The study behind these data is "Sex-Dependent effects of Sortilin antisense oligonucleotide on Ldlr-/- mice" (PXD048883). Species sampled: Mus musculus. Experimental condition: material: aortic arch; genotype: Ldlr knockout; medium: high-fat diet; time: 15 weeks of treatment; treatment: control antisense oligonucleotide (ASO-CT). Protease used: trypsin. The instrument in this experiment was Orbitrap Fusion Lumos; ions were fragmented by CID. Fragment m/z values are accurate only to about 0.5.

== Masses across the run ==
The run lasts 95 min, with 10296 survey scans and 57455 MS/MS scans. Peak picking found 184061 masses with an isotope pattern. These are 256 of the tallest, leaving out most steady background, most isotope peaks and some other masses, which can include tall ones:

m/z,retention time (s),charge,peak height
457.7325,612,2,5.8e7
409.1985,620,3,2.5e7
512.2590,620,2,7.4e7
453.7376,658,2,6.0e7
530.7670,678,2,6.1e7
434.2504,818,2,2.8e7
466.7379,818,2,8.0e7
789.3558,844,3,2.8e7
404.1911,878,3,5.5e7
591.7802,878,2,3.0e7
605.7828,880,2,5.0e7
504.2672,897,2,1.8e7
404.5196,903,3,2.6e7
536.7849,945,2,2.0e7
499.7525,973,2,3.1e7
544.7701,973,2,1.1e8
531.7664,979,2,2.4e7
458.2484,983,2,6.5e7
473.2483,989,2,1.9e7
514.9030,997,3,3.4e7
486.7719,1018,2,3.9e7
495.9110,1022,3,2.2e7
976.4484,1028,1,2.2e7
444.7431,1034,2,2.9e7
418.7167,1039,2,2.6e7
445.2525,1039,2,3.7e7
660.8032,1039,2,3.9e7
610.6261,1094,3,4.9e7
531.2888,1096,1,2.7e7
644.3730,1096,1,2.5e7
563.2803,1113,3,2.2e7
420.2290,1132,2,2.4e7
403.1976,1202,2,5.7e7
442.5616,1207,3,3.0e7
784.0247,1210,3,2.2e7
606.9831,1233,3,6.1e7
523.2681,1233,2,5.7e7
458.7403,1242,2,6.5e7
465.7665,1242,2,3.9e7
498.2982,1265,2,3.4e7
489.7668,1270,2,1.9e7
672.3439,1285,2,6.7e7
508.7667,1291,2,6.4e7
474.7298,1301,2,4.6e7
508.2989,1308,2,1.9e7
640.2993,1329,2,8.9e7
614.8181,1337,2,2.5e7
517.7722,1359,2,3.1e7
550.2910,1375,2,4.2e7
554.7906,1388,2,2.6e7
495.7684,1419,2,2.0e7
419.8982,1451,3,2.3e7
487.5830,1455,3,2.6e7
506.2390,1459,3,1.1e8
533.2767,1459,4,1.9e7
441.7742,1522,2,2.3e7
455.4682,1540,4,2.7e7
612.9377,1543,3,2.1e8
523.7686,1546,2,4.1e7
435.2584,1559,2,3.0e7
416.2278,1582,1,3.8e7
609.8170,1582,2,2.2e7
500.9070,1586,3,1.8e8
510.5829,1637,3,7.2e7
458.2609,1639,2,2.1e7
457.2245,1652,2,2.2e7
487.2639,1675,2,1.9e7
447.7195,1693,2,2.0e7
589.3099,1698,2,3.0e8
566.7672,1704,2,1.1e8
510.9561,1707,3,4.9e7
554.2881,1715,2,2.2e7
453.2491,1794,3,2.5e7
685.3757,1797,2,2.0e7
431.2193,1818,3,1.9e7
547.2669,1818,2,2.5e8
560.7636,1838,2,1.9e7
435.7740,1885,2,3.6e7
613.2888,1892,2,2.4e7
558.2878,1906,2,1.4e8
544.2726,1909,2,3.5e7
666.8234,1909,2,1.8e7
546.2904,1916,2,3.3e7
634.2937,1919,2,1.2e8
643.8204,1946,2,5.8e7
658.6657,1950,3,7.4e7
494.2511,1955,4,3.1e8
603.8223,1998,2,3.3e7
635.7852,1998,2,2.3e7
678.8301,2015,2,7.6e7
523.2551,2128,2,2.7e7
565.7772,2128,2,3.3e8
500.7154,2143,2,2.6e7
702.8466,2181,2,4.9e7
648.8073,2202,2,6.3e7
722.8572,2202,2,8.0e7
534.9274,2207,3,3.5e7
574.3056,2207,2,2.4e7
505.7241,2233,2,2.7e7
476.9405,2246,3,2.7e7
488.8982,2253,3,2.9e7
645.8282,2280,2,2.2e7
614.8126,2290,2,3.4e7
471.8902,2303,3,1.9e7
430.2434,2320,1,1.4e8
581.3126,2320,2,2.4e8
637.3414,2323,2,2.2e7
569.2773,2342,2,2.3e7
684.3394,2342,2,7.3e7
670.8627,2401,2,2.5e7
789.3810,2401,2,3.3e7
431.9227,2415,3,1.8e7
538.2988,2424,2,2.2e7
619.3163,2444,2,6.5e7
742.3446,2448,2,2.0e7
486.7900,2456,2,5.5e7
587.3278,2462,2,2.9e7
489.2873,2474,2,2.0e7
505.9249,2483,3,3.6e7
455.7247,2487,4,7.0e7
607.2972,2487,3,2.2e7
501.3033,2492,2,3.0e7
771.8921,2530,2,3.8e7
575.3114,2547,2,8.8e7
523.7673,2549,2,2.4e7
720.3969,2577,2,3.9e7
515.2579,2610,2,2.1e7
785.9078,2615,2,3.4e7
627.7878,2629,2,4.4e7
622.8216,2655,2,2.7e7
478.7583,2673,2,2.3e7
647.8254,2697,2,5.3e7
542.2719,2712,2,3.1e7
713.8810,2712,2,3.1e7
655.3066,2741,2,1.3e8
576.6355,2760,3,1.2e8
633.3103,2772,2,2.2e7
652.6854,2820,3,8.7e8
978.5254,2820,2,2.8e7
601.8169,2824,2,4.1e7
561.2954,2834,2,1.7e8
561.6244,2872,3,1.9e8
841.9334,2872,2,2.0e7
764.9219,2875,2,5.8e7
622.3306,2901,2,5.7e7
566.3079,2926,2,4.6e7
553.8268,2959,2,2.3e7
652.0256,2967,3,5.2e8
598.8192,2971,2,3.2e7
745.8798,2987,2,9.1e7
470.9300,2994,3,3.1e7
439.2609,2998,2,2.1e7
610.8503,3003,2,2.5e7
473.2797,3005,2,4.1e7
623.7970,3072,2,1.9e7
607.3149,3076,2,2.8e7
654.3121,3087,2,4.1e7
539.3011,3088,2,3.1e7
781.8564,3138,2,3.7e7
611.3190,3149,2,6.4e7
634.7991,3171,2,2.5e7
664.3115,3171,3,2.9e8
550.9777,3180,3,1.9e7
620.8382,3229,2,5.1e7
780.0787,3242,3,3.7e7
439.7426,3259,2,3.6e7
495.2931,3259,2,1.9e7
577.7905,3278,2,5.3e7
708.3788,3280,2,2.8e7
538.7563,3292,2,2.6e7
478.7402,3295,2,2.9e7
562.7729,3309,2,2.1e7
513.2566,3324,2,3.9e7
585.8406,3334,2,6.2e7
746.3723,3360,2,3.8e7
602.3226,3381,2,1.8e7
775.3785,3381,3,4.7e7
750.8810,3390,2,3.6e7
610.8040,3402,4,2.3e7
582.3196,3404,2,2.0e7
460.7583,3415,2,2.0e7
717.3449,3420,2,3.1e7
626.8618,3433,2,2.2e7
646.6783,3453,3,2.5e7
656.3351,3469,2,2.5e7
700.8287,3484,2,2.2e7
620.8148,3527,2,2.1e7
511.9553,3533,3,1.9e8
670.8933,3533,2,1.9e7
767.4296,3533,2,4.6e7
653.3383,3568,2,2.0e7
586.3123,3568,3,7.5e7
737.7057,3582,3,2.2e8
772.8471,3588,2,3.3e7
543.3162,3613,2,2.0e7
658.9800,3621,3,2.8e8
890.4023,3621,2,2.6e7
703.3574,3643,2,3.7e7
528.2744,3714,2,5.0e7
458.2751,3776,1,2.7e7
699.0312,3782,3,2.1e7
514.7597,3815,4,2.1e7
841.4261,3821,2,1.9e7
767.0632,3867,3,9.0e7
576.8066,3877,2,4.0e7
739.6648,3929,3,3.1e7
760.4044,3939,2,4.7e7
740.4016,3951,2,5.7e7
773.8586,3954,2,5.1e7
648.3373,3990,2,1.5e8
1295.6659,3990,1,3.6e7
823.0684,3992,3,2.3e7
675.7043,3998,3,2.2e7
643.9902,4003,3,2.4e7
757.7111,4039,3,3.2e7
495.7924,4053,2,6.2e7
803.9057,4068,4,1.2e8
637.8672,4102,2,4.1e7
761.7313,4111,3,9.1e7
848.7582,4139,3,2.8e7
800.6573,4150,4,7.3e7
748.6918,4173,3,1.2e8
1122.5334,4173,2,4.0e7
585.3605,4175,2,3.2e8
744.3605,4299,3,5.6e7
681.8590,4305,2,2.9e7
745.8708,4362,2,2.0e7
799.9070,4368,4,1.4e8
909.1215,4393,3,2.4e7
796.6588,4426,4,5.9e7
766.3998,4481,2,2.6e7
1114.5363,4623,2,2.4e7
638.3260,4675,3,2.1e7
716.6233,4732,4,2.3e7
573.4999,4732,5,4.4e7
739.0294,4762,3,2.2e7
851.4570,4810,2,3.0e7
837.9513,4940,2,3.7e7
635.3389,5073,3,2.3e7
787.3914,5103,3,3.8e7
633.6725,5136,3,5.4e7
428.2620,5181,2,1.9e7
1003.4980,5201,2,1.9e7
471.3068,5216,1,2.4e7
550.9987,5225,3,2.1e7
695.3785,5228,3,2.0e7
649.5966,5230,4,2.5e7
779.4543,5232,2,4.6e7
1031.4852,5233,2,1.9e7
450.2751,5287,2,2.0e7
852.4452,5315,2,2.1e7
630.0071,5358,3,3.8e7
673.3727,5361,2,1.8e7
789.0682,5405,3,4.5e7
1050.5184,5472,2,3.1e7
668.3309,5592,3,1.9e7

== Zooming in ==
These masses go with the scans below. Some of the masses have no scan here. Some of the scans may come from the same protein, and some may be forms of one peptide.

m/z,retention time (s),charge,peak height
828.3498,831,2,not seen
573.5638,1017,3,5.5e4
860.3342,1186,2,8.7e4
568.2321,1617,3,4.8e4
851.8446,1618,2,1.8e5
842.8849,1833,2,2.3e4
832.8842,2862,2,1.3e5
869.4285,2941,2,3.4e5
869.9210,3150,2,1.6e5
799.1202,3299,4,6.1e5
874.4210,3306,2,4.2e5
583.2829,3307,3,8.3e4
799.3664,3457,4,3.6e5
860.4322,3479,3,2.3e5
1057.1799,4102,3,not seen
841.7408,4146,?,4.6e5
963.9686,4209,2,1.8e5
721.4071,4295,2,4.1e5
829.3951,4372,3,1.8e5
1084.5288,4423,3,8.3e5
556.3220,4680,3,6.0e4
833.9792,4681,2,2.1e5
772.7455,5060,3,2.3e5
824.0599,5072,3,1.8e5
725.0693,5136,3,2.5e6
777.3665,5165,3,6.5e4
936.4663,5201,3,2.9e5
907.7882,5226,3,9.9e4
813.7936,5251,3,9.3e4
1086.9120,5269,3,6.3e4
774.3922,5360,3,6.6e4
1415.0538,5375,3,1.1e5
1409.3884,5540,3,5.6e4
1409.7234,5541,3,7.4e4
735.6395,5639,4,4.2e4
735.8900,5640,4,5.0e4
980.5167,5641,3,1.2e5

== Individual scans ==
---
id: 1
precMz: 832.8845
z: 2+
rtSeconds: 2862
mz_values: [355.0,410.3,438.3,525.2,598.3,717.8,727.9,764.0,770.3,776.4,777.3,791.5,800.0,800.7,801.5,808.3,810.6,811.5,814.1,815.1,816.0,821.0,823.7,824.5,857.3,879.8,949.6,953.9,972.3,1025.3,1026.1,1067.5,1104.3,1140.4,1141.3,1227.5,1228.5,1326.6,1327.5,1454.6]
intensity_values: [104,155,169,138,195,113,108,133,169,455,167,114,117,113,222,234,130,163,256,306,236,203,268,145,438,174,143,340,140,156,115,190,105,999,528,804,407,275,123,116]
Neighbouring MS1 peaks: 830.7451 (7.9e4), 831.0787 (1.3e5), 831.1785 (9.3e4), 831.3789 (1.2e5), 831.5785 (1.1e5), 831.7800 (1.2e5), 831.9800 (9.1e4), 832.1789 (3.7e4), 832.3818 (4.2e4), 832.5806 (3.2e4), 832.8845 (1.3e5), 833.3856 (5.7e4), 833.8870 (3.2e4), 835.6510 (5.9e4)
Best match: no peptide assigned

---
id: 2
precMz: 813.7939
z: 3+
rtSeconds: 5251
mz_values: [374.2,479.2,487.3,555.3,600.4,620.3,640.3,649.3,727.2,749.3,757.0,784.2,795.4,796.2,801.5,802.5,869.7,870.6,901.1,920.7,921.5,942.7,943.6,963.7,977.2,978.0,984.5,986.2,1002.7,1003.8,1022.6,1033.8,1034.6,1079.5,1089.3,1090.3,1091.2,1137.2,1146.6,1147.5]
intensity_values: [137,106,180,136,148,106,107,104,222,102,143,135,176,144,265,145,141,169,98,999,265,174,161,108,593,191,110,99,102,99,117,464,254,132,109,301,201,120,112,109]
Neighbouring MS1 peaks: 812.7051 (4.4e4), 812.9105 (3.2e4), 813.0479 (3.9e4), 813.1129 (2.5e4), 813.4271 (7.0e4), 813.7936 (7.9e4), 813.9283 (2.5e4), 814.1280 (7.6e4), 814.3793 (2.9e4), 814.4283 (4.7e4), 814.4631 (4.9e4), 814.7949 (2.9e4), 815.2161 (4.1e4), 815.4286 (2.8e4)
Best match: FLILITDGEAQDIVRDPAIALR 50%; or FLILITDGEAQDIVRDPALALR 50%
The sequence fits with Ile and with Leu.
Peak labels (first sequence):
920.7 y17++
977.2 y18++
1033.8 y19++
1090.3 y20++
727.2 y20+++
487.3 b4+
600.4 b5+
374.2 b3+
784.2 y14++
1146.6 y21++
984.5 b18++ or b9-H2O+
640.3 y6+
620.3 y11++
1002.7 b9+

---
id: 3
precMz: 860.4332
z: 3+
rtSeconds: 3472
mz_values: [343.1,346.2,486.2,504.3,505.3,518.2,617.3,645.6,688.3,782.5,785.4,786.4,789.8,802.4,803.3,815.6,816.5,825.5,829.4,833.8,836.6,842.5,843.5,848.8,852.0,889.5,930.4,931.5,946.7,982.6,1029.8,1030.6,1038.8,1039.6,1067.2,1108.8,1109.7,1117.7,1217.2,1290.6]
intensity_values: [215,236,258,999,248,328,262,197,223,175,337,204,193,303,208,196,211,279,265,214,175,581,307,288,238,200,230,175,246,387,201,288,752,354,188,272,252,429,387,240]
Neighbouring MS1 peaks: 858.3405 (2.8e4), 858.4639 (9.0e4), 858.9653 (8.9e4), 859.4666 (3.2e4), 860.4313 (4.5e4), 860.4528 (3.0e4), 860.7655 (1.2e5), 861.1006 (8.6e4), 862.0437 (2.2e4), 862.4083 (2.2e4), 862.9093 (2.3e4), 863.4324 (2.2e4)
Best match: IASVKPSDAGTYVC[+57.0215]Q[+0.9840]AQNALGTAQK 65%; or IASVKPSDAGTYVC[+57.0215]QAQ[+0.9840]NALGTAQK 5%
Same sequence; the site is what is uncertain.
Peak labels (first sequence):
504.3 y5+
1038.8 b20++
1117.7 b22++
1217.2 b24++
802.4 y8+
825.5 b16++
617.3 y6+
486.2 y5-H2O+
505.3 y5+ isotope
946.7 b18++
1290.6 y12+
346.2 y3+
930.4 y9+
688.3 y7+
816.5 b16-H2O++
889.5 b17++
645.6 b13++ or y12++
789.8 b15++
1067.2 b21++
931.5 y9+ isotope

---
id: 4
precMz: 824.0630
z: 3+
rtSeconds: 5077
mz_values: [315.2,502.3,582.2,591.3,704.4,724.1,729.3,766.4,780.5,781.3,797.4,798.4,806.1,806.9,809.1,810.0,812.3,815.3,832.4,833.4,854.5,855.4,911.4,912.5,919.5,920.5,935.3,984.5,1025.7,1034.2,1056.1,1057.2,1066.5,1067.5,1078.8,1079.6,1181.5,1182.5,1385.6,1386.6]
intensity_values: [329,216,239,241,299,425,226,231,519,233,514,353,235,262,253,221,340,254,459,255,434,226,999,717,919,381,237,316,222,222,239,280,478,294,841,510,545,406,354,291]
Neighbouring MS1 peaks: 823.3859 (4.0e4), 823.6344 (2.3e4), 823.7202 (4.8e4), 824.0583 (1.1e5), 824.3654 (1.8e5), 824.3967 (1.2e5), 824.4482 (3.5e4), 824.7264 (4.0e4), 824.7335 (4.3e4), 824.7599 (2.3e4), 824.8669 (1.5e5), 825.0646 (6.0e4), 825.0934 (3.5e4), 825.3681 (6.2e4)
Best match: C[+57.0215]SATGN[+0.9840]PTPMLEWIGGPSGQLPAK 20%; or C[+57.0215]SATGNPTPMLEWIGGPSGQ[+0.9840]LPAK 15%
Same sequence; the site is what is uncertain.
Peak labels (first sequence):
911.4 y10+
1078.8 b21++
912.5 y10+ isotope
780.5 b14++
797.4 y8+
854.5 y9+
724.1 b13++
315.2 y3+
809.1 b15++
855.4 y9+ isotope

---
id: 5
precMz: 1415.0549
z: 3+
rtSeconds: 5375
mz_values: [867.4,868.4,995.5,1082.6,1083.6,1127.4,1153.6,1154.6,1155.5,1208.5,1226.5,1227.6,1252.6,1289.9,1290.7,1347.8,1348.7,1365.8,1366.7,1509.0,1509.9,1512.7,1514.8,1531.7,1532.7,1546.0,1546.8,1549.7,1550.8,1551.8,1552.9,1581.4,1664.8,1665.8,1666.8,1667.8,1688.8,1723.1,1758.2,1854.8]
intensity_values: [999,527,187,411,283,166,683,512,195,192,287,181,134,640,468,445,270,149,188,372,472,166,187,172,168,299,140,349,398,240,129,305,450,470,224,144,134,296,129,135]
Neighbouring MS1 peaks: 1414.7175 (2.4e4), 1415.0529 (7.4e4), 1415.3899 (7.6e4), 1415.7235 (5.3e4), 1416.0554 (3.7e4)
Best match: YTLSYTAGPQGSPLLDPDIQITGNN[+0.9840]IM[+15.9949]LVASQPALQGPER 35%; or YTLSYTAGPQGSPLLDPDIQITGN[+0.9840]NIM[+15.9949]LVASQPALQGPER 30%; or YTLSYTAGPQGSPLLDPDIQ[+0.9840]ITGNNIM[+15.9949]LVASQPALQGPER 15%
Same sequence; the site is what is uncertain.
Peak labels (first sequence):
867.4 y8+
1153.6 y11+
1289.9 y24++
868.4 y8+ isotope
1154.6 y11+ isotope
1665.8 b16+ isotope
1664.8 b16+
1347.8 y25++
1082.6 y10+
1550.8 b15+ isotope
1509.0 y28++
1549.7 b15+
1581.4 y30++ or b30++
1546.0 b29++
1226.5 b12+
1083.6 y10+ isotope
1208.5 b12-H2O+
995.5 y9+
1227.6 b12+ isotope
1531.7 b15-H2O+
1512.7 y14+
1127.4 y21++
1365.8 y13+
1854.8 y17+
1252.6 y12+
1688.8 b32++
1758.2 y34++

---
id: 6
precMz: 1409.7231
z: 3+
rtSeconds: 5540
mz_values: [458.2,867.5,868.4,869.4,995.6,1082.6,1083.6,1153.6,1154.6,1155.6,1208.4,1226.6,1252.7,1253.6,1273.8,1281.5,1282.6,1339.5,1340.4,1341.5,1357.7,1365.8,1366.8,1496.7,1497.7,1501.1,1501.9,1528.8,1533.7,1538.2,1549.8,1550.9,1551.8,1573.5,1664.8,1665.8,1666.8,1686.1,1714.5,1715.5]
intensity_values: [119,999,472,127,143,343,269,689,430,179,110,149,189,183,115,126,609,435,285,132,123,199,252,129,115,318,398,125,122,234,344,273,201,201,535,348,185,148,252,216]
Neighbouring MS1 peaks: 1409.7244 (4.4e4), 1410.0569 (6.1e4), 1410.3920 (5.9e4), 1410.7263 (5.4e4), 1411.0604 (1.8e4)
Best match: YTLSYTAGPQGSPLLDPDIQITGNNIMLVASQPALQGPER via the M+1 peak 25%; or YTLSYTAGPQGSPLLDPDIQITGNN[+0.9840]IMLVASQPALQGPER 20%; or YTLSYTAGPQGSPLLDPDIQITGN[+0.9840]NIMLVASQPALQGPER 15%; or YTLSYTAGPQGSPLLDPDIQ[+0.9840]ITGNNIMLVASQPALQGPER 10%
Peak labels (first sequence):
867.5 y8+
1153.6 y11+
1664.8 b16+
868.4 y8+ isotope
1339.5 y25++
1154.6 y11+ isotope
1665.8 b16+ isotope
1549.8 b15+
1082.6 y10+
1501.1 y28++
1550.9 b15+ isotope
1083.6 y10+ isotope
1365.8 y13+ or b26++
1252.7 y12+
1253.6 y12+ isotope
1226.6 b12+
995.6 y9+
1496.7 y14+
1281.5 y24++
1528.8 b29-H2O++ or b29-NH3++
458.2 y4+
1497.7 y14+ isotope

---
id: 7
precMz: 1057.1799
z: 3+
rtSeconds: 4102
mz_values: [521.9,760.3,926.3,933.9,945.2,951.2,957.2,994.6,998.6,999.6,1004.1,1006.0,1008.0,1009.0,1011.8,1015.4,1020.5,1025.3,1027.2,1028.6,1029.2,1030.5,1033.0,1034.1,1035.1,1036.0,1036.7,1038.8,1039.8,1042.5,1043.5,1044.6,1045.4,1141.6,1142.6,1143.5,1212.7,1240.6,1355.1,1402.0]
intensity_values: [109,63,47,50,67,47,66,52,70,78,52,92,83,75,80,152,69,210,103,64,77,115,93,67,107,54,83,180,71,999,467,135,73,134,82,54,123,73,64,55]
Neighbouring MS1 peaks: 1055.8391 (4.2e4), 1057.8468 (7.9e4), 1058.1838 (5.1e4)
Best match: IESSSSHVAEGQTLDLN[+0.9840]C[+57.0215]VVPGQAQVTWR 60%; or IESSSSHVAEGQ[+0.9840]TLDLNC[+57.0215]VVPGQAQVTWR 10%
Same sequence; the site is what is uncertain.
Peak labels (first sequence):
1042.5 y9+
1015.4 b19++
1141.6 y10+ or b22++
1212.7 b12+ or y22-H2O++
521.9 y9++
1027.2 b10+
1006.0 b19-H2O++
1240.6 y11+
945.2 y8+
760.3 y6+

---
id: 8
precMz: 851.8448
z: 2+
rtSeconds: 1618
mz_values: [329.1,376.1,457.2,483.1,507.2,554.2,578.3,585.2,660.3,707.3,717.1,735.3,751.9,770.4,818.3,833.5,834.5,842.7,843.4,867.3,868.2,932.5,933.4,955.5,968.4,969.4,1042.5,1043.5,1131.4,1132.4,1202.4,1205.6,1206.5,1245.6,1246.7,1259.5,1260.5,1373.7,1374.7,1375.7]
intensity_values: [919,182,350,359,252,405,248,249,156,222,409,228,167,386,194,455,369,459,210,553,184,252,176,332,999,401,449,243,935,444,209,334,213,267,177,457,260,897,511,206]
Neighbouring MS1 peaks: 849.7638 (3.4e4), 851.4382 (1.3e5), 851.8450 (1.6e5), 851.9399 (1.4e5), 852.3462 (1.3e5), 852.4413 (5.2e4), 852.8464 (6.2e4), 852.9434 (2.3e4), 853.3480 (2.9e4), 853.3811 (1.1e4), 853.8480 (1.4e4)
Best match: EADQGAYTC[+57.0215]EAMNSR 99%
Peak labels:
968.4 y8+
1131.4 y9+
867.3 y7+
842.7 precursor-H2O++
1259.5 y11+
1132.4 y9+ isotope
554.2 b6-H2O+
969.4 y8+ isotope
483.1 b5-H2O+
1260.5 y11+ isotope
507.2 y4+
578.3 y5+
735.3 b7+
707.3 y6+
1202.4 y10+
818.3 b8-H2O+
868.2 y7+ isotope
376.1 y3+
751.9 y13++

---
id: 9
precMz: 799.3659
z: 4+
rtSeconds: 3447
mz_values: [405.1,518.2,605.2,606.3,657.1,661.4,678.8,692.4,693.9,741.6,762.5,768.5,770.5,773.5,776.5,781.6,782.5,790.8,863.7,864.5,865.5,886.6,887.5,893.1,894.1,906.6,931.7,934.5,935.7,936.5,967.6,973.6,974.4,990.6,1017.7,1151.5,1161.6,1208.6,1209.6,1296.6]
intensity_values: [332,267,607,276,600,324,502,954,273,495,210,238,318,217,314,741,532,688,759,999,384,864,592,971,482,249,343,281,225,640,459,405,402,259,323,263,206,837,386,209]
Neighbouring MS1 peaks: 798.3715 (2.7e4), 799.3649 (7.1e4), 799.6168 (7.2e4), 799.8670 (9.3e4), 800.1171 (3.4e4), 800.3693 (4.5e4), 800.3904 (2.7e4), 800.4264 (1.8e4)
Best match: LYQLSPADSGEYVC[+57.0215]Q[+0.9840]VAGSSHPEHEASFK 85%
Peak labels:
893.1 y25+++
692.4 y13++
886.6 y16++
605.2 b5+
657.1 y12++
678.8 y18+++
741.6 y14++
973.6 y27+++
405.1 b3+
1017.7 y18++
606.3 b5+ isotope
518.2 b4+
1151.5 y10-NH3+
906.6 b16++
773.5 b7+
1296.6 a12+
1161.6 b11+

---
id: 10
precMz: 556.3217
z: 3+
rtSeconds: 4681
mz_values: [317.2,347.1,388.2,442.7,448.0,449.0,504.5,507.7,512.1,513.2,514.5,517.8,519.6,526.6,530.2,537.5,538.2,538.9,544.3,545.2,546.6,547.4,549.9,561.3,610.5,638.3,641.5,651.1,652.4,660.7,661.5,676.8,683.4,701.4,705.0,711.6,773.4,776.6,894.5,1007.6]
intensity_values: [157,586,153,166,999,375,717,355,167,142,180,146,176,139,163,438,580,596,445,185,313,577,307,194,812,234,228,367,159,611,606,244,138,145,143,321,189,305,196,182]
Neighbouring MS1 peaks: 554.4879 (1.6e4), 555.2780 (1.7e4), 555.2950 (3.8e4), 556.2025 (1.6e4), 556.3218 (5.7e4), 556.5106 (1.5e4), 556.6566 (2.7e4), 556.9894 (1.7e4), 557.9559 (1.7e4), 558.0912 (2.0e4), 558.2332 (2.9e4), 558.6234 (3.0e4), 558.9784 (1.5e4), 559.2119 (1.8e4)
Best match: INAGTPQVLLVLTDGR 90%
Peak labels:
448.0 b9++ or y4+
610.5 b12++
504.5 b10++
660.7 b13++
347.1 y3+
894.5 b9+
561.3 y5+
773.4 y7+
1007.6 b10+

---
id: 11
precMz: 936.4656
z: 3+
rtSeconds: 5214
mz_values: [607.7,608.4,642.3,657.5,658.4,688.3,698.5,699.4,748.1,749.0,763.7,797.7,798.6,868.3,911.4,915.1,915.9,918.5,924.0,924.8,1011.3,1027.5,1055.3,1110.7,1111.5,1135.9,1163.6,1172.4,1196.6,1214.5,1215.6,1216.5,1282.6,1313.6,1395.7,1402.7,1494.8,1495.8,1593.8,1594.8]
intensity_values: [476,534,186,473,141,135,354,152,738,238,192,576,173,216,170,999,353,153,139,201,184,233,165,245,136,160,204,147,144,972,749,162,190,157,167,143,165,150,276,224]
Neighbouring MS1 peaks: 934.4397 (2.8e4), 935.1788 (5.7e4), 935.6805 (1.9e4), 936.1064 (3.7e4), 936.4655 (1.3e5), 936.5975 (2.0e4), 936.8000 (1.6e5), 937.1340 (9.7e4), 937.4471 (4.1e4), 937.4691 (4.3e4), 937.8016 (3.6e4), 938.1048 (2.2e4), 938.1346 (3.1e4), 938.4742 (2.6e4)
Best match: AFSIDDTGTFQVIVVPSGSDEGPALER 60%
Peak labels:
1214.5 y12+
1215.6 y12+ isotope
748.1 b14++
797.7 b15++
607.7 y12++
657.5 y13++
698.5 b13++
1593.8 b15+
1027.5 a10+
1594.8 b15+ isotope
763.7 y15++
1282.6 b12+
642.3 y6+
1395.7 b13+
1494.8 b14+
1313.6 y13+
1495.8 b14+ isotope

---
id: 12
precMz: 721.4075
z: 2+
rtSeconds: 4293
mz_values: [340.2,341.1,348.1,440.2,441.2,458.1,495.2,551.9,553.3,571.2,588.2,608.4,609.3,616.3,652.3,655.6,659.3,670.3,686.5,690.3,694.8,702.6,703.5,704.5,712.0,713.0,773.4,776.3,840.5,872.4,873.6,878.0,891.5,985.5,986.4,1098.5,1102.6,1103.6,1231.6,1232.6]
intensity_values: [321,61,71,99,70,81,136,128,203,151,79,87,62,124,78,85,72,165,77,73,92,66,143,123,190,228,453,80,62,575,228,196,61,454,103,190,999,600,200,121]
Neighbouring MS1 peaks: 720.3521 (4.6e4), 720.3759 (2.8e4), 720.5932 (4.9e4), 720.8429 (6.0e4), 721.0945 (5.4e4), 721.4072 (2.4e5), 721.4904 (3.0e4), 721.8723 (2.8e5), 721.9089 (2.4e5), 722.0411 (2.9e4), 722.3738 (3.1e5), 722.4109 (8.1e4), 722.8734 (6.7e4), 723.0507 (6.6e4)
Best match: PLEPNGILLFSGGK 90%
Peak labels:
1102.6 y11+
1103.6 y11+ isotope
340.2 b3+
1231.6 y12+
495.2 y5+
551.9 y11++
616.3 y12++
1232.6 y12+ isotope
608.4 y6+ or b6+
348.1 y4+
891.5 y9+

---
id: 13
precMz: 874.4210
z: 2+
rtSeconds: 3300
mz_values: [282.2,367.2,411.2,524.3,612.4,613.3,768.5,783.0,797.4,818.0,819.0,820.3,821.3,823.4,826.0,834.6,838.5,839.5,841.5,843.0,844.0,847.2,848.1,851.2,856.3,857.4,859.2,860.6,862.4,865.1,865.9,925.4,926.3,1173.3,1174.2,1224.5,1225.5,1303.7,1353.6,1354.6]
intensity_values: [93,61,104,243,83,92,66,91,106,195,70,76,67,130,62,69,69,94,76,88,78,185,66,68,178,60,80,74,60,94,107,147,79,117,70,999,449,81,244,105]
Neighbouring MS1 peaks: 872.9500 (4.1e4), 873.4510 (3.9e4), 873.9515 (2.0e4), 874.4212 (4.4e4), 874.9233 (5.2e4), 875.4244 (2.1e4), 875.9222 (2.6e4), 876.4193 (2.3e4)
Best match: LPAIEPSDQGQ[+0.9840]YLC[+57.0215]R 85%; or LPAIEPSDQ[+0.9840]GQYLC[+57.0215]R 5%
Same sequence; the site is what is uncertain.
Peak labels (first sequence):
1224.5 y10+
1225.5 y10+ isotope
1353.6 y11+
524.3 b5+
818.0 y14++
925.4 y7+
823.4 b8+
797.4 y6+
1354.6 y11+ isotope
282.2 b3+
926.3 y7+ isotope
367.2 a4+

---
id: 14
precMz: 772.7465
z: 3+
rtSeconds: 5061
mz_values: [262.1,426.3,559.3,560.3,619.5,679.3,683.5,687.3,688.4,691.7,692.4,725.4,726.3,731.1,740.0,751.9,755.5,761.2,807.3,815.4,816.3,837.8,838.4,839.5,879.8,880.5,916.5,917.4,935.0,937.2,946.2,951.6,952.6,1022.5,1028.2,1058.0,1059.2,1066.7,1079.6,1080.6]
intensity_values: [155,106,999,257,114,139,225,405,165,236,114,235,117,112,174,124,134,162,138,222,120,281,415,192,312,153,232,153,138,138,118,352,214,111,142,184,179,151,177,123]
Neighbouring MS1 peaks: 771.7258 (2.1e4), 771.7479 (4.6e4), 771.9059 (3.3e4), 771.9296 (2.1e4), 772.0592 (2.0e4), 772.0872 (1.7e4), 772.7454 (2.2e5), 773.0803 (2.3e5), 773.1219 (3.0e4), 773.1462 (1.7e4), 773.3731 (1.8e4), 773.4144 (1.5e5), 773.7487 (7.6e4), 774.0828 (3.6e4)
Best match: ALAGIDALLIQASYTQQPAESR 99%
Peak labels:
559.3 y5+
838.4 b9+
687.3 y6+
951.6 b10+
879.8 b17++
560.3 y5+ isotope
725.4 b8+
916.5 y8+
683.5 y12++
815.4 y7+
952.6 b10+ isotope
839.5 b9+ isotope
1079.6 y9+ or b11+
740.0 y13++
688.4 y6+ isotope
262.1 y2+
917.4 y8+ isotope
1066.7 y20++
1028.2 b20++
816.3 y7+ isotope
946.2 y17++
726.3 b8+ isotope
619.5 b13++ or y11++
426.3 b5+

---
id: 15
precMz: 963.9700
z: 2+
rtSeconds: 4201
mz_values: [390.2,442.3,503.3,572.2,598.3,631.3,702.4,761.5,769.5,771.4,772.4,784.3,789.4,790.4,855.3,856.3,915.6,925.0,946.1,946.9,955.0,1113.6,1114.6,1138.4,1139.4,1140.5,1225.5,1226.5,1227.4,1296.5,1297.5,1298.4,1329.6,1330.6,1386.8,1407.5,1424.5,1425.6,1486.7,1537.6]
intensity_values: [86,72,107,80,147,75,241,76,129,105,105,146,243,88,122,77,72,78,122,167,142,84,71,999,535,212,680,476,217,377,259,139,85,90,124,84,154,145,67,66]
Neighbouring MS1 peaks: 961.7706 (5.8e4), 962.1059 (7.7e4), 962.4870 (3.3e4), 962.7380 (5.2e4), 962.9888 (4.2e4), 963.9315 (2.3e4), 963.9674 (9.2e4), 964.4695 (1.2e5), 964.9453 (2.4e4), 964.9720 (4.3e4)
Best match: unknown

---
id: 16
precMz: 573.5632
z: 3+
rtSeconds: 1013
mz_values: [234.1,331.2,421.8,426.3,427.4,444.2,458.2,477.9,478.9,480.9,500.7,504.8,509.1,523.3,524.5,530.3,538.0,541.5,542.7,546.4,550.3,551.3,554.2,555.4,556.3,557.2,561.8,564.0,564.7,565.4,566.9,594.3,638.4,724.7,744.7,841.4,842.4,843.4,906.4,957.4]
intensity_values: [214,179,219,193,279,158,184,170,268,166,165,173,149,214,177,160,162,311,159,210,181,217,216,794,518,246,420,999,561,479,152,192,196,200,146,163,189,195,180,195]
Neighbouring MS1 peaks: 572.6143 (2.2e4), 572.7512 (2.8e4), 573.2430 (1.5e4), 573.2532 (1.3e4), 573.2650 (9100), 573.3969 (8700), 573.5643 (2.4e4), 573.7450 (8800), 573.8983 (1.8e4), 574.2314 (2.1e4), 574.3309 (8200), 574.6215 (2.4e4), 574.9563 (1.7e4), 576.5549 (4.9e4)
Best match: EADQGAYTC[+57.0215]EAM[+15.9949]NSR 60%
Peak labels:
565.4 y9-H2O++
554.2 b6-H2O+ or b10-H2O++
523.3 y4+
638.4 y11++
426.3 b4-H2O+
594.3 y5+
444.2 b4+

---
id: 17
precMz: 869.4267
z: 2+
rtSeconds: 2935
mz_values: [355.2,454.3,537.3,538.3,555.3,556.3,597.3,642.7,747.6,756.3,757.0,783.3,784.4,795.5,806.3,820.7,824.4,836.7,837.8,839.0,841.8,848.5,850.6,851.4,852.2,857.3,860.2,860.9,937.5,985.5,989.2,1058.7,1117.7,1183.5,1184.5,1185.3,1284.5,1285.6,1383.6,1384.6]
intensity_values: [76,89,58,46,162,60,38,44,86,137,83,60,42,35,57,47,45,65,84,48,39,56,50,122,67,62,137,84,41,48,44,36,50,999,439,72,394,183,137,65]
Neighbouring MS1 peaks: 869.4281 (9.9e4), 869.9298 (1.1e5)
Best match: LLQVTPTDSGEYVC[+57.0215]R 99%
Peak labels:
1183.5 y10+
1184.5 y10+ isotope
1284.5 y11+
1285.6 y11+ isotope
555.3 b5+
1383.6 y12+
756.3 y13++
860.2 precursor-H2O++
851.4 b8-NH3+
454.3 b4+
355.2 b3+
852.2 b8-NH3+ isotope
1384.6 y12+ isotope
783.3 y6+
556.3 b5+ isotope
537.3 b5-H2O+
985.5 y8+
642.7 y11++
937.5 b9-H2O+
597.3 y4+

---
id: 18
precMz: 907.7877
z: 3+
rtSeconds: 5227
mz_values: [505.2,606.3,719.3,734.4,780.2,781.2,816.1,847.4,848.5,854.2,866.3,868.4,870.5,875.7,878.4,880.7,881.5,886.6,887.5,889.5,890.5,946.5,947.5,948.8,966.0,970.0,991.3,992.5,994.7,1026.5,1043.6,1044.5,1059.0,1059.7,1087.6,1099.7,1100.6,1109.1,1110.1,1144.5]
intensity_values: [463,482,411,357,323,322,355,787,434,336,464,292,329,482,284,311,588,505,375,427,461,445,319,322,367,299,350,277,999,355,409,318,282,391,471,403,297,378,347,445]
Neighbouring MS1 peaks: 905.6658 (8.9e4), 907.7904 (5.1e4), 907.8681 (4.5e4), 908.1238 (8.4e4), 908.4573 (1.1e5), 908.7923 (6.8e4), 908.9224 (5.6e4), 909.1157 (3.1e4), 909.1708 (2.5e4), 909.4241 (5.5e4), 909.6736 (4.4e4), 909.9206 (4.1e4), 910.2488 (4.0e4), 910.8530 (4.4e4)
Best match: GVDIYSVGIGDVDDQELVQITGTAEK 90%
Peak labels:
994.7 y19++
847.4 y8+
606.3 y6+
1087.6 y21++
505.2 y5+
946.5 y9+
848.5 y8+ isotope
719.3 y7+
1059.7 y10+
1109.1 b21++
966.0 y18++
734.4 b7+
947.5 y9+ isotope
1059.0 b20++

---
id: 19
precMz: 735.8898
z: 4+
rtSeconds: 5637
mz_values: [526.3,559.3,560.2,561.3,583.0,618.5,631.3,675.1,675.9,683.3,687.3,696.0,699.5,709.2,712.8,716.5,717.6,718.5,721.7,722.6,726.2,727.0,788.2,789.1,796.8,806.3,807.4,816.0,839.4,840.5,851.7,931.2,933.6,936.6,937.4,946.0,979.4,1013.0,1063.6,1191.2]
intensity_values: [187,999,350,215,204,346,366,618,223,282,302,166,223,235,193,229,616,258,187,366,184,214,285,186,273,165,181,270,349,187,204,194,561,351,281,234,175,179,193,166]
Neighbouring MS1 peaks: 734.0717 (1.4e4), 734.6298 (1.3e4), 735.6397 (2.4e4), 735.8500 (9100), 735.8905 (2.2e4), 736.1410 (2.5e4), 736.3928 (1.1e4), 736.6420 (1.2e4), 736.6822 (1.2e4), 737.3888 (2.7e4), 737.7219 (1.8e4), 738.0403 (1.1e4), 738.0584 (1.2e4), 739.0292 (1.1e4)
Best match: EHLLMALAGIDALLIQASYTQQPAESR via the M+1 peak 90%
Peak labels:
559.3 y5+
675.1 b13++
722.6 b14-H2O++
936.6 b9+
560.2 y5+ isotope
618.5 b12++
687.3 y6+
788.2 b15++
796.8 y14++
946.0 y17++
583.0 b11++
931.2 b18++
1013.0 b19++
1191.2 b22++

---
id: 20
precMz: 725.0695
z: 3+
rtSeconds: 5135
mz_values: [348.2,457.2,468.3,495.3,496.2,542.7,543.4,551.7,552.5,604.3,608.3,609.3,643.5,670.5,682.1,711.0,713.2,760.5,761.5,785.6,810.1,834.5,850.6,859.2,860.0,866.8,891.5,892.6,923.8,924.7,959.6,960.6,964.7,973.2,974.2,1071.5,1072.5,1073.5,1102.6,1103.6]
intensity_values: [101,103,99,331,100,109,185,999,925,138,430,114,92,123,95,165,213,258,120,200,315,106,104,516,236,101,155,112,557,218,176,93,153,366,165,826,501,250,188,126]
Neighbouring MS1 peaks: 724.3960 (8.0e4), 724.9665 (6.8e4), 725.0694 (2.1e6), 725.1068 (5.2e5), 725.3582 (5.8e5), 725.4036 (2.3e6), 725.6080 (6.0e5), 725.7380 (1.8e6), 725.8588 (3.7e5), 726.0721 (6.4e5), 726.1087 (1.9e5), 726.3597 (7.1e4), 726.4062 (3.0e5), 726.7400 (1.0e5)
Compared with scan 12, the neutral mass is about 731.39 Da heavier. Shared peaks include scan 12's y4+, y5+, y9+, y11+ and y11++. Moved by the same mass: that scan's b3+ to 1071.5 (b9+ here).
Best match: LDVEFKPLEPNGILLFSGGK 99%
Peak labels:
551.7 y11++
1071.5 b9+
923.8 y17++
859.2 y16++
1072.5 b9+ isotope
608.3 y6+
973.2 y18++
495.3 y5+
785.6 y15++
1102.6 y11+
891.5 y9+
604.3 b5+
1103.6 y11+ isotope
670.5 b12++
609.3 y6+ isotope
892.6 y9+ isotope
834.5 y8+
457.2 b4+
348.2 y4+
496.2 y5+ isotope

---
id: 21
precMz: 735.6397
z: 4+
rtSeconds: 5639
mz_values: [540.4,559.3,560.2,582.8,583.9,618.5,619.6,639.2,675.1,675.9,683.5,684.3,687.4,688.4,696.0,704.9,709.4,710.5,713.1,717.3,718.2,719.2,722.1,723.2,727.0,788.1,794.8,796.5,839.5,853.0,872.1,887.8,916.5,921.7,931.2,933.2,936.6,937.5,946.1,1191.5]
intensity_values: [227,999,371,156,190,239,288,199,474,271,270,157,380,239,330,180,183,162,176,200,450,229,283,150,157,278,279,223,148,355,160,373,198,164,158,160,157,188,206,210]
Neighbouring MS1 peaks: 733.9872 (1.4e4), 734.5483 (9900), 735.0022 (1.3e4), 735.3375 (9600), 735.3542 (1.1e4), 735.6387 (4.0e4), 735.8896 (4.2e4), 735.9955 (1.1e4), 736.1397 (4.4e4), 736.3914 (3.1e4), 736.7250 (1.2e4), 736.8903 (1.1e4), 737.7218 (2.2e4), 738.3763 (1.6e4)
Relative to scan 14, the neutral mass is about 623.31 Da heavier. Recurring here: that scan's y5+, y6+, y8+, y12++ and y17++. Shifted by that mass, divided by the ion's charge: scan 14's b17++ to 1191.5 (b22++ here).
Best match: EHLLMALAGIDALLIQASYTQQPAESR 99%
Peak labels:
559.3 y5+
675.1 b13++
687.4 y6+
887.8 b17++
560.2 y5+ isotope
853.0 y15++
788.1 b15++
683.5 y12++
618.5 b12++
540.4 y9++
796.5 y14++
1191.5 b22++
946.1 y17++
916.5 y8+
583.9 y10++
931.2 b18++
936.6 b9+
582.8 b11++

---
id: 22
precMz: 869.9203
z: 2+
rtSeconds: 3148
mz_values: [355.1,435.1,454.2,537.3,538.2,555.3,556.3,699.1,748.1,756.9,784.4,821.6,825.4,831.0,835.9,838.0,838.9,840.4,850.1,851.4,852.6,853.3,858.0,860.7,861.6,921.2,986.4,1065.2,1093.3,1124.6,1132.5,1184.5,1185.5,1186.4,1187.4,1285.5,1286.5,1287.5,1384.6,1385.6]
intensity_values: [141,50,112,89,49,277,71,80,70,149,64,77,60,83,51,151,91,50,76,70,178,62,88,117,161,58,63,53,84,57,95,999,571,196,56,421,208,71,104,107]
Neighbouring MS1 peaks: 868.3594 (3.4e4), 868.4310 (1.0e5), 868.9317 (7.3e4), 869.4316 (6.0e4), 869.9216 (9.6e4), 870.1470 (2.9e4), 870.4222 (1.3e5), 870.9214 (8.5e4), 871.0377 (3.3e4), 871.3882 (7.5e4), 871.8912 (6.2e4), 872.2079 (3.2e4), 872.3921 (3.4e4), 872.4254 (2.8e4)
Best match: no peptide assigned

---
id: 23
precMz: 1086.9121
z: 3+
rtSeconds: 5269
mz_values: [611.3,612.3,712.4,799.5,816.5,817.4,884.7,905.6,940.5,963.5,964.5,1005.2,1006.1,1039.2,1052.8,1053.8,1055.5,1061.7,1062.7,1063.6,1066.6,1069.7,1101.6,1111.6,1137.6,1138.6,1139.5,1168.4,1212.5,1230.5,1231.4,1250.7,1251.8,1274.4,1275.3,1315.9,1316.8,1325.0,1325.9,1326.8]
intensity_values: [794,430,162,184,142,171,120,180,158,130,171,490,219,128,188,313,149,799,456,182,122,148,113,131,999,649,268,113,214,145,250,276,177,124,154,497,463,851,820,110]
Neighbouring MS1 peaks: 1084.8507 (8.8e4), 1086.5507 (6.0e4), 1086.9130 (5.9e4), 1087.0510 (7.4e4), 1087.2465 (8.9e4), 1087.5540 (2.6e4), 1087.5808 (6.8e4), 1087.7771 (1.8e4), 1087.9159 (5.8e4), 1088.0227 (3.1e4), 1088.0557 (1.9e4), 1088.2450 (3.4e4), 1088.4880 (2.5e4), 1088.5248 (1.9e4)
Best match: C[+57.0215]AATN[+0.9840]AAGTTQSHVLLLVQALPQISTPPEIR 30%; or C[+57.0215]AATNAAGTTQ[+0.9840]SHVLLLVQALPQISTPPEIR 15%
Same sequence; the site is what is uncertain.
Peak labels (first sequence):
1137.6 y10+
1325.0 b26++
1061.7 b21++
611.3 y5+
1138.6 y10+ isotope
1005.2 b20++
1250.7 y11+
1052.8 b21-H2O++
799.5 y7+ or b16++
905.6 b18++
1251.8 y11+ isotope
712.4 y6+
1274.4 b25++
1101.6 b22-NH3++ or b22-H2O++

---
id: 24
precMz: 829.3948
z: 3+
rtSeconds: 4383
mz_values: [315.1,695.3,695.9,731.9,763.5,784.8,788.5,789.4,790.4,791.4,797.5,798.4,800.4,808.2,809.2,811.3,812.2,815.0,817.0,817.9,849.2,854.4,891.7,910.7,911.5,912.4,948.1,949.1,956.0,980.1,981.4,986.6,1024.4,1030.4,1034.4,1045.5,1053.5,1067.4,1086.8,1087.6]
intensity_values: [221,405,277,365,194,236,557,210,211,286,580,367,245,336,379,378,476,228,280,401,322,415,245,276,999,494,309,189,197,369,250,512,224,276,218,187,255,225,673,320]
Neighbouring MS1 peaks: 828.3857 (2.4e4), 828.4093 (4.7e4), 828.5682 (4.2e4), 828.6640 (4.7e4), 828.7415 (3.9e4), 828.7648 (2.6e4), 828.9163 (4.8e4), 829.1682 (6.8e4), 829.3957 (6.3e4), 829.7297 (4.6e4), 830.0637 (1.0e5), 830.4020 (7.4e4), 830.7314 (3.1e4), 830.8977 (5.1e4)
Best match: C[+57.0215]SATGN[+0.9840]PTPM[+15.9949]LEWIGGPSGQLPAK 75%
Peak labels:
911.5 y10+
1086.8 b21++
797.5 y8+
788.5 b14++
912.4 y10+ isotope
854.4 y9+
798.4 y8+ isotope
731.9 b13++
849.2 y16++
948.1 y18++
791.4 y15-H2O++
817.0 b15++
1030.4 b20++
800.4 y15++
1024.4 y11+
315.1 y3+
1034.4 b10+
790.4 b8+

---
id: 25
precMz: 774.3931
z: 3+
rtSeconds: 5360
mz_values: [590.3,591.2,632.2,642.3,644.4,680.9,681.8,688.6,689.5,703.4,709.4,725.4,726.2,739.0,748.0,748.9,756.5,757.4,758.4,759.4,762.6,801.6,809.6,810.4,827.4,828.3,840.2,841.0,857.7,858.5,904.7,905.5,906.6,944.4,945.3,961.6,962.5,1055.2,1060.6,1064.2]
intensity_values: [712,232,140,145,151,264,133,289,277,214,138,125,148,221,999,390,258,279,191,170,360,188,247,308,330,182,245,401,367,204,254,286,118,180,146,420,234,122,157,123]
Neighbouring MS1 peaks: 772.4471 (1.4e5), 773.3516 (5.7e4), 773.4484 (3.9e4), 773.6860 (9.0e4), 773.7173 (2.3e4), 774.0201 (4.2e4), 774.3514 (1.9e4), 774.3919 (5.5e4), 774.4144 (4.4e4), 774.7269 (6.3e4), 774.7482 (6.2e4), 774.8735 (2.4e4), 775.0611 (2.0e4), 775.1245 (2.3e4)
Best match: GQTLLEGQPWM[+15.9949]GSYLQDLLR 90%
Peak labels:
748.0 y12++
961.6 y16++
827.4 b8+
810.4 b8-NH3+
757.4 y6+
828.3 b8+ isotope
644.4 y5+
642.3 b6+

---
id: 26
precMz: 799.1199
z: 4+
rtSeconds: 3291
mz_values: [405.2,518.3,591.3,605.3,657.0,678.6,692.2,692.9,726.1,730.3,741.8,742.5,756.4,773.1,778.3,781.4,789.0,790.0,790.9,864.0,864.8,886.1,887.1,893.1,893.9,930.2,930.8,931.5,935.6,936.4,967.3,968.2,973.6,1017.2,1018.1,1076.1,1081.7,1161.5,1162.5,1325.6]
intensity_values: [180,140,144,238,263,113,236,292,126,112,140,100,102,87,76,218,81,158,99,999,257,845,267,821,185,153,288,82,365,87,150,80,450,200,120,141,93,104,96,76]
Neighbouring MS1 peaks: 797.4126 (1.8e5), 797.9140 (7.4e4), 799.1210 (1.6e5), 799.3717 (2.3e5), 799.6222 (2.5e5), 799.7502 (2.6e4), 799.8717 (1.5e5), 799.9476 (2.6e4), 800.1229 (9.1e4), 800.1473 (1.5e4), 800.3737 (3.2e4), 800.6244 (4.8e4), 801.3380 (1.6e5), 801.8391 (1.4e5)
Relative to scan 9, this peptide measures about 0.98 Da lighter. Shared peaks include scan 9's b3+, b4+, b5+, b11+, y12++, y14++, y18+++ and y25+++.
Best match: LYQLSPADSGEYVC[+57.0215]QVAGSSHPEHEASFK 90%
Peak labels:
864.0 y24+++
886.1 y16++
893.1 y25+++
935.6 y17++
657.0 y12++
605.3 b5+
1017.2 y18++
405.2 b3+
591.3 y16+++
518.3 b4+
741.8 y14++
678.6 y18+++
1161.5 b11+
756.4 b7-NH3+
1162.5 b11+ isotope
1081.7 y19++ or y9+

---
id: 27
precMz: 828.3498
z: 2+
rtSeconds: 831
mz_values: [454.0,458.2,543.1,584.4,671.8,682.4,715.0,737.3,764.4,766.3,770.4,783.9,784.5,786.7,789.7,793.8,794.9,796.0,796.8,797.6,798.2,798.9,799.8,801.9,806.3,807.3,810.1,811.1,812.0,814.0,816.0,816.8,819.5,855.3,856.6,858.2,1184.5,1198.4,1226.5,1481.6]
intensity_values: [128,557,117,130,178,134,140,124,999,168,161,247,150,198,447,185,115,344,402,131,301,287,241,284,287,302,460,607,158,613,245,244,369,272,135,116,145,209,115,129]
Best match: GEAGDEGNAGPDGAPGER 90%
Peak labels:
458.2 y4+
819.5 precursor-H2O++
798.2 y8+
855.3 y9+
1198.4 b14+
671.8 y14++
1481.6 b17+
858.2 b10+
1226.5 y13+

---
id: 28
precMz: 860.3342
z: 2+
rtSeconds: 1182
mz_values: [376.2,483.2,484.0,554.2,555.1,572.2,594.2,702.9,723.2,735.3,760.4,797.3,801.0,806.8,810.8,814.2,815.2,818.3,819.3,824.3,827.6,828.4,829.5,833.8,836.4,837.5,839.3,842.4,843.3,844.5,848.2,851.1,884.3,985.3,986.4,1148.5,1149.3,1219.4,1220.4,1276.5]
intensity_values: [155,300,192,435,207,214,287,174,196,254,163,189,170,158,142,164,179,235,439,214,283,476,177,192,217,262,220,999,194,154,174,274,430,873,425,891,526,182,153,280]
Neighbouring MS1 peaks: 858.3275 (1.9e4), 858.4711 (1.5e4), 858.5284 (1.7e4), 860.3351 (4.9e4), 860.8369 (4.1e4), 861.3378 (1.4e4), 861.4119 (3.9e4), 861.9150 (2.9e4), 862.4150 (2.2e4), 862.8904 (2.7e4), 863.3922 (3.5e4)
Best match: EADQGAYTC[+57.0215]EAM[+15.9949]N[+0.9840]SR 45%
Peak labels:
1148.5 y9+
985.3 y8+
1149.3 y9+ isotope
819.3 b8-NH3+
554.2 b6-H2O+
884.3 y7+
986.4 y8+ isotope
483.2 b5-H2O+
1276.5 y11+
851.1 precursor-H2O++
735.3 b7+
818.3 b8-H2O+
836.4 b8+
572.2 b6+
555.1 b6-H2O+ isotope
1219.4 y10+
702.9 y12++
760.4 y13++
1220.4 y10+ isotope

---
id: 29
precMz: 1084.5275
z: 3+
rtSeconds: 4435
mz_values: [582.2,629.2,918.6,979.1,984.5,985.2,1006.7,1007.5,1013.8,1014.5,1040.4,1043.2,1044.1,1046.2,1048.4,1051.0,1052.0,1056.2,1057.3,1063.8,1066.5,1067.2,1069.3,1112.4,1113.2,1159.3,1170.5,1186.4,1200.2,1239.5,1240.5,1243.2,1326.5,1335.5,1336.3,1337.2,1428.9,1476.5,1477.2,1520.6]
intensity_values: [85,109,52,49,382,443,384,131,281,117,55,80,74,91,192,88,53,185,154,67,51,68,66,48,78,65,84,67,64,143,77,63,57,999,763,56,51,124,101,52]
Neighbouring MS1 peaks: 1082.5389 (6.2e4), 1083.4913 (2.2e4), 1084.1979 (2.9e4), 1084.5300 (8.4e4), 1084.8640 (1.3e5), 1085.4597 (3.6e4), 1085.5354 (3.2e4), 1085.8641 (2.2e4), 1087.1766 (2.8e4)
Best match: DPSPGQPSNFIVPFQEQAWQRPDGQPATR via the M+1 peak 80%
Peak labels:
1335.5 y23++
1006.7 y17++
984.5 y26+++
1013.8 y27+++
1056.2 y18++
1239.5 b12+
1476.5 y26++
629.2 y6+
1046.2 y28+++
582.2 b6+
1240.5 b12+ isotope
1243.2 y21++

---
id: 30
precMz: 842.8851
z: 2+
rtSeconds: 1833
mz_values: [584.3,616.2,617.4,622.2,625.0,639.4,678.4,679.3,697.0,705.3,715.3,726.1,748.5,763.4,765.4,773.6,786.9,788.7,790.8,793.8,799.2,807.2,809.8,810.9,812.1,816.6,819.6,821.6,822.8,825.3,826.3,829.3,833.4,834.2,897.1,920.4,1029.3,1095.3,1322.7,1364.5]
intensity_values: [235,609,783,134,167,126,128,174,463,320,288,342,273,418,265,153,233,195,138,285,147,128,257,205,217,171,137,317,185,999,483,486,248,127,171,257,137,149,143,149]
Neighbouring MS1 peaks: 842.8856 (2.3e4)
Best match: YAQEC[+57.0215]LSQSDSLQR 90%
Peak labels:
726.1 y12++
705.3 y6+
765.4 b6+
920.4 y8+
833.4 y7+
1364.5 b12-H2O+
1322.7 y11+
834.2 y7+ isotope

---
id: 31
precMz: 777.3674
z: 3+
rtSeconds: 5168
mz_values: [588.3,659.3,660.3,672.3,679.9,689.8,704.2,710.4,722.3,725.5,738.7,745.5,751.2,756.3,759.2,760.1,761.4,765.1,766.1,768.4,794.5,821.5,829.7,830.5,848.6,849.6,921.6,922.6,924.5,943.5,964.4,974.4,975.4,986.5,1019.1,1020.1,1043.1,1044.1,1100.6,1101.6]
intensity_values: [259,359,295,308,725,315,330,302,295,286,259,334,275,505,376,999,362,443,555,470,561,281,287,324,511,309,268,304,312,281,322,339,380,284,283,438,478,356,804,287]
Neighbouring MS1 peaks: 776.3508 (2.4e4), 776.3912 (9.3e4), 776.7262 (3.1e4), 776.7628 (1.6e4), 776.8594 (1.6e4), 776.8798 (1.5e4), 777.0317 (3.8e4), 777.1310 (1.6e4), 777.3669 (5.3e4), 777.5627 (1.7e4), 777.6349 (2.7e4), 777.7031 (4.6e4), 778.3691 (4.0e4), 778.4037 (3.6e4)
Best match: EEFQLNTFMSQSDIANAIDR via the M+1 peak 60%
Peak labels:
1100.6 y19++
761.4 b6+
659.3 y6+
974.4 y9+
964.4 b17++
722.3 b12++
725.5 y13-H2O++
588.3 y5+

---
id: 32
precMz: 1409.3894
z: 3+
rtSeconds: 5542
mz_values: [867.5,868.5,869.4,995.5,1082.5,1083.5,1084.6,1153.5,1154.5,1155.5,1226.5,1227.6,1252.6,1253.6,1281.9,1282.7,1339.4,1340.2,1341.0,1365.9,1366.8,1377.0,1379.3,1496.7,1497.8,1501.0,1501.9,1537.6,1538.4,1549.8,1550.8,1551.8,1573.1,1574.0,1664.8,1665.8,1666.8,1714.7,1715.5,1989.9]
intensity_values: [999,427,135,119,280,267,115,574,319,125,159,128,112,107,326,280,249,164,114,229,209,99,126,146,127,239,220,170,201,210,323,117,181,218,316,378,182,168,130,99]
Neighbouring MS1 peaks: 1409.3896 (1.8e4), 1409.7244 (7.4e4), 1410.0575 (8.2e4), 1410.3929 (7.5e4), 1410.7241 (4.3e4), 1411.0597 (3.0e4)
Best match: YTLSYTAGPQGSPLLDPDIQITGNNIMLVASQPALQGPER 90%
Peak labels:
867.5 y8+
1153.5 y11+
868.5 y8+ isotope
1665.8 b16+ isotope
1281.9 y24++
1154.5 y11+ isotope
1664.8 b16+
1082.5 b10+ or y10+
1339.4 y25++
1501.0 y28++
1365.9 b26++ or y13+
1549.8 b15+
1573.1 y30++ or b30++
1537.6 b29++
1226.5 b12+
1496.7 y14+
1227.6 b12+ isotope
1497.8 y14+ isotope
995.5 y9+
1252.6 y12+
1253.6 y12+ isotope
1989.9 b19+

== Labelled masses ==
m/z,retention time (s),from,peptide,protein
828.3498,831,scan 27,GEAGDEGNAGPDGAPGER,Col6a1
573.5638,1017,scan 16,EADQGAYTC[+57.0215]EAM[+15.9949]NSR (uncertain),"Hspg2, if the peptide is right"
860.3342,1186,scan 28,EADQGAYTC[+57.0215]EAM[+15.9949]N[+0.9840]SR (only a guess),"Hspg2, if the peptide is right"
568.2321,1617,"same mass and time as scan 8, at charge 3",EADQGAYTC[+57.0215]EAMNSR,Hspg2
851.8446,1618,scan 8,EADQGAYTC[+57.0215]EAMNSR,Hspg2
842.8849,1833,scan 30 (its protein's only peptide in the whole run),YAQEC[+57.0215]LSQSDSLQR,Rufy2 (rests on one peptide)
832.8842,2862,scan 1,unlabelled,-
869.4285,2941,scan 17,LLQVTPTDSGEYVC[+57.0215]R,a variant or close relative of Hspg2
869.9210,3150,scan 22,unlabelled,-
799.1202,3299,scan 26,LYQLSPADSGEYVC[+57.0215]QVAGSSHPEHEASFK,Hspg2
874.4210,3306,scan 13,LPAIEPSDQGQ[+0.9840]YLC[+57.0215]R (site uncertain),Hspg2
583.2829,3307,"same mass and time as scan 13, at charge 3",LPAIEPSDQGQ[+0.9840]YLC[+57.0215]R (site uncertain),Hspg2
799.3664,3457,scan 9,LYQLSPADSGEYVC[+57.0215]Q[+0.9840]VAGSSHPEHEASFK,Hspg2
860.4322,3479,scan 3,IASVKPSDAGTYVC[+57.0215]Q[+0.9840]AQNALGTAQK (uncertain),"Hspg2, if the peptide is right"
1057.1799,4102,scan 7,IESSSSHVAEGQTLDLN[+0.9840]C[+57.0215]VVPGQAQVTWR (uncertain),"a variant or close relative of Hspg2, if the peptide is right"
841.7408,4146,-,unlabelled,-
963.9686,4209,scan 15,unlabelled,-
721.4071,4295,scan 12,PLEPNGILLFSGGK,Hspg2
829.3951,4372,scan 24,C[+57.0215]SATGN[+0.9840]PTPM[+15.9949]LEWIGGPSGQLPAK (uncertain),"Hspg2, if the peptide is right"
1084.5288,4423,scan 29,DPSPGQPSNFIVPFQEQAWQRPDGQPATR via the M+1 peak (uncertain),"Hspg2, if the peptide is right"
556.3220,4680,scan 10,INAGTPQVLLVLTDGR,Col6a6
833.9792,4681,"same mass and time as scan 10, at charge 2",INAGTPQVLLVLTDGR,Col6a6
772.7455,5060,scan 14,ALAGIDALLIQASYTQQPAESR,Hspg2
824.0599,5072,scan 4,C[+57.0215]SATGN[+0.9840]PTPMLEWIGGPSGQLPAK (only a guess),"Hspg2, if the peptide is right"
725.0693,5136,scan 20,LDVEFKPLEPNGILLFSGGK,Hspg2
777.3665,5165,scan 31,EEFQLNTFMSQSDIANAIDR via the M+1 peak (uncertain),"Col6a6, if the peptide is right"
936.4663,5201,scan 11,AFSIDDTGTFQVIVVPSGSDEGPALER (uncertain),"Col6a6, if the peptide is right"
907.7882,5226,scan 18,GVDIYSVGIGDVDDQELVQITGTAEK,Col6a6
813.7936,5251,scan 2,FLILITDGEAQDIVRDPAIALR (I or L uncertain),Col6a6
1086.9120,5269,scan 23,C[+57.0215]AATN[+0.9840]AAGTTQSHVLLLVQALPQISTPPEIR (only a guess),"Hspg2, if the peptide is right"
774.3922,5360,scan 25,GQTLLEGQPWM[+15.9949]GSYLQDLLR,Col6a6
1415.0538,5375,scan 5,YTLSYTAGPQGSPLLDPDIQITGNN[+0.9840]IM[+15.9949]LVASQPALQGPER (only a guess),"Hspg2, if the peptide is right"
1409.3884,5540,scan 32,YTLSYTAGPQGSPLLDPDIQITGNNIMLVASQPALQGPER,Hspg2
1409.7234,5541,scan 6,YTLSYTAGPQGSPLLDPDIQITGNNIMLVASQPALQGPER via the M+1 peak (only a guess),"Hspg2, if the peptide is right"
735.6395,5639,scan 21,EHLLMALAGIDALLIQASYTQQPAESR,Hspg2
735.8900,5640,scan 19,EHLLMALAGIDALLIQASYTQQPAESR via the M+1 peak,Hspg2
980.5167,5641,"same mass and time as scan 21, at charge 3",EHLLMALAGIDALLIQASYTQQPAESR,Hspg2

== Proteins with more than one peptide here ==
- Scans 2, 10, 18 and 25: 4 peptides of Collagen alpha-6(VI) chain (Col6a6, Q8C6K9). These scans cover residues 724-745, 1097-1112, 1128-1153 and 1199-1218 of its 2265 residues. Scans 11 and 31 may belong here too.
- Scans 8, 9, 12, 13, 14, 17, 19, 20, 21, 26 and 32: 9 peptides of Basement membrane-specific heparan sulfate proteoglycan core protein (Hspg2, Q05793) or of its close relatives. Scans 3, 4, 5, 6, 7, 16, 23, 24, 28 and 29 may belong here too.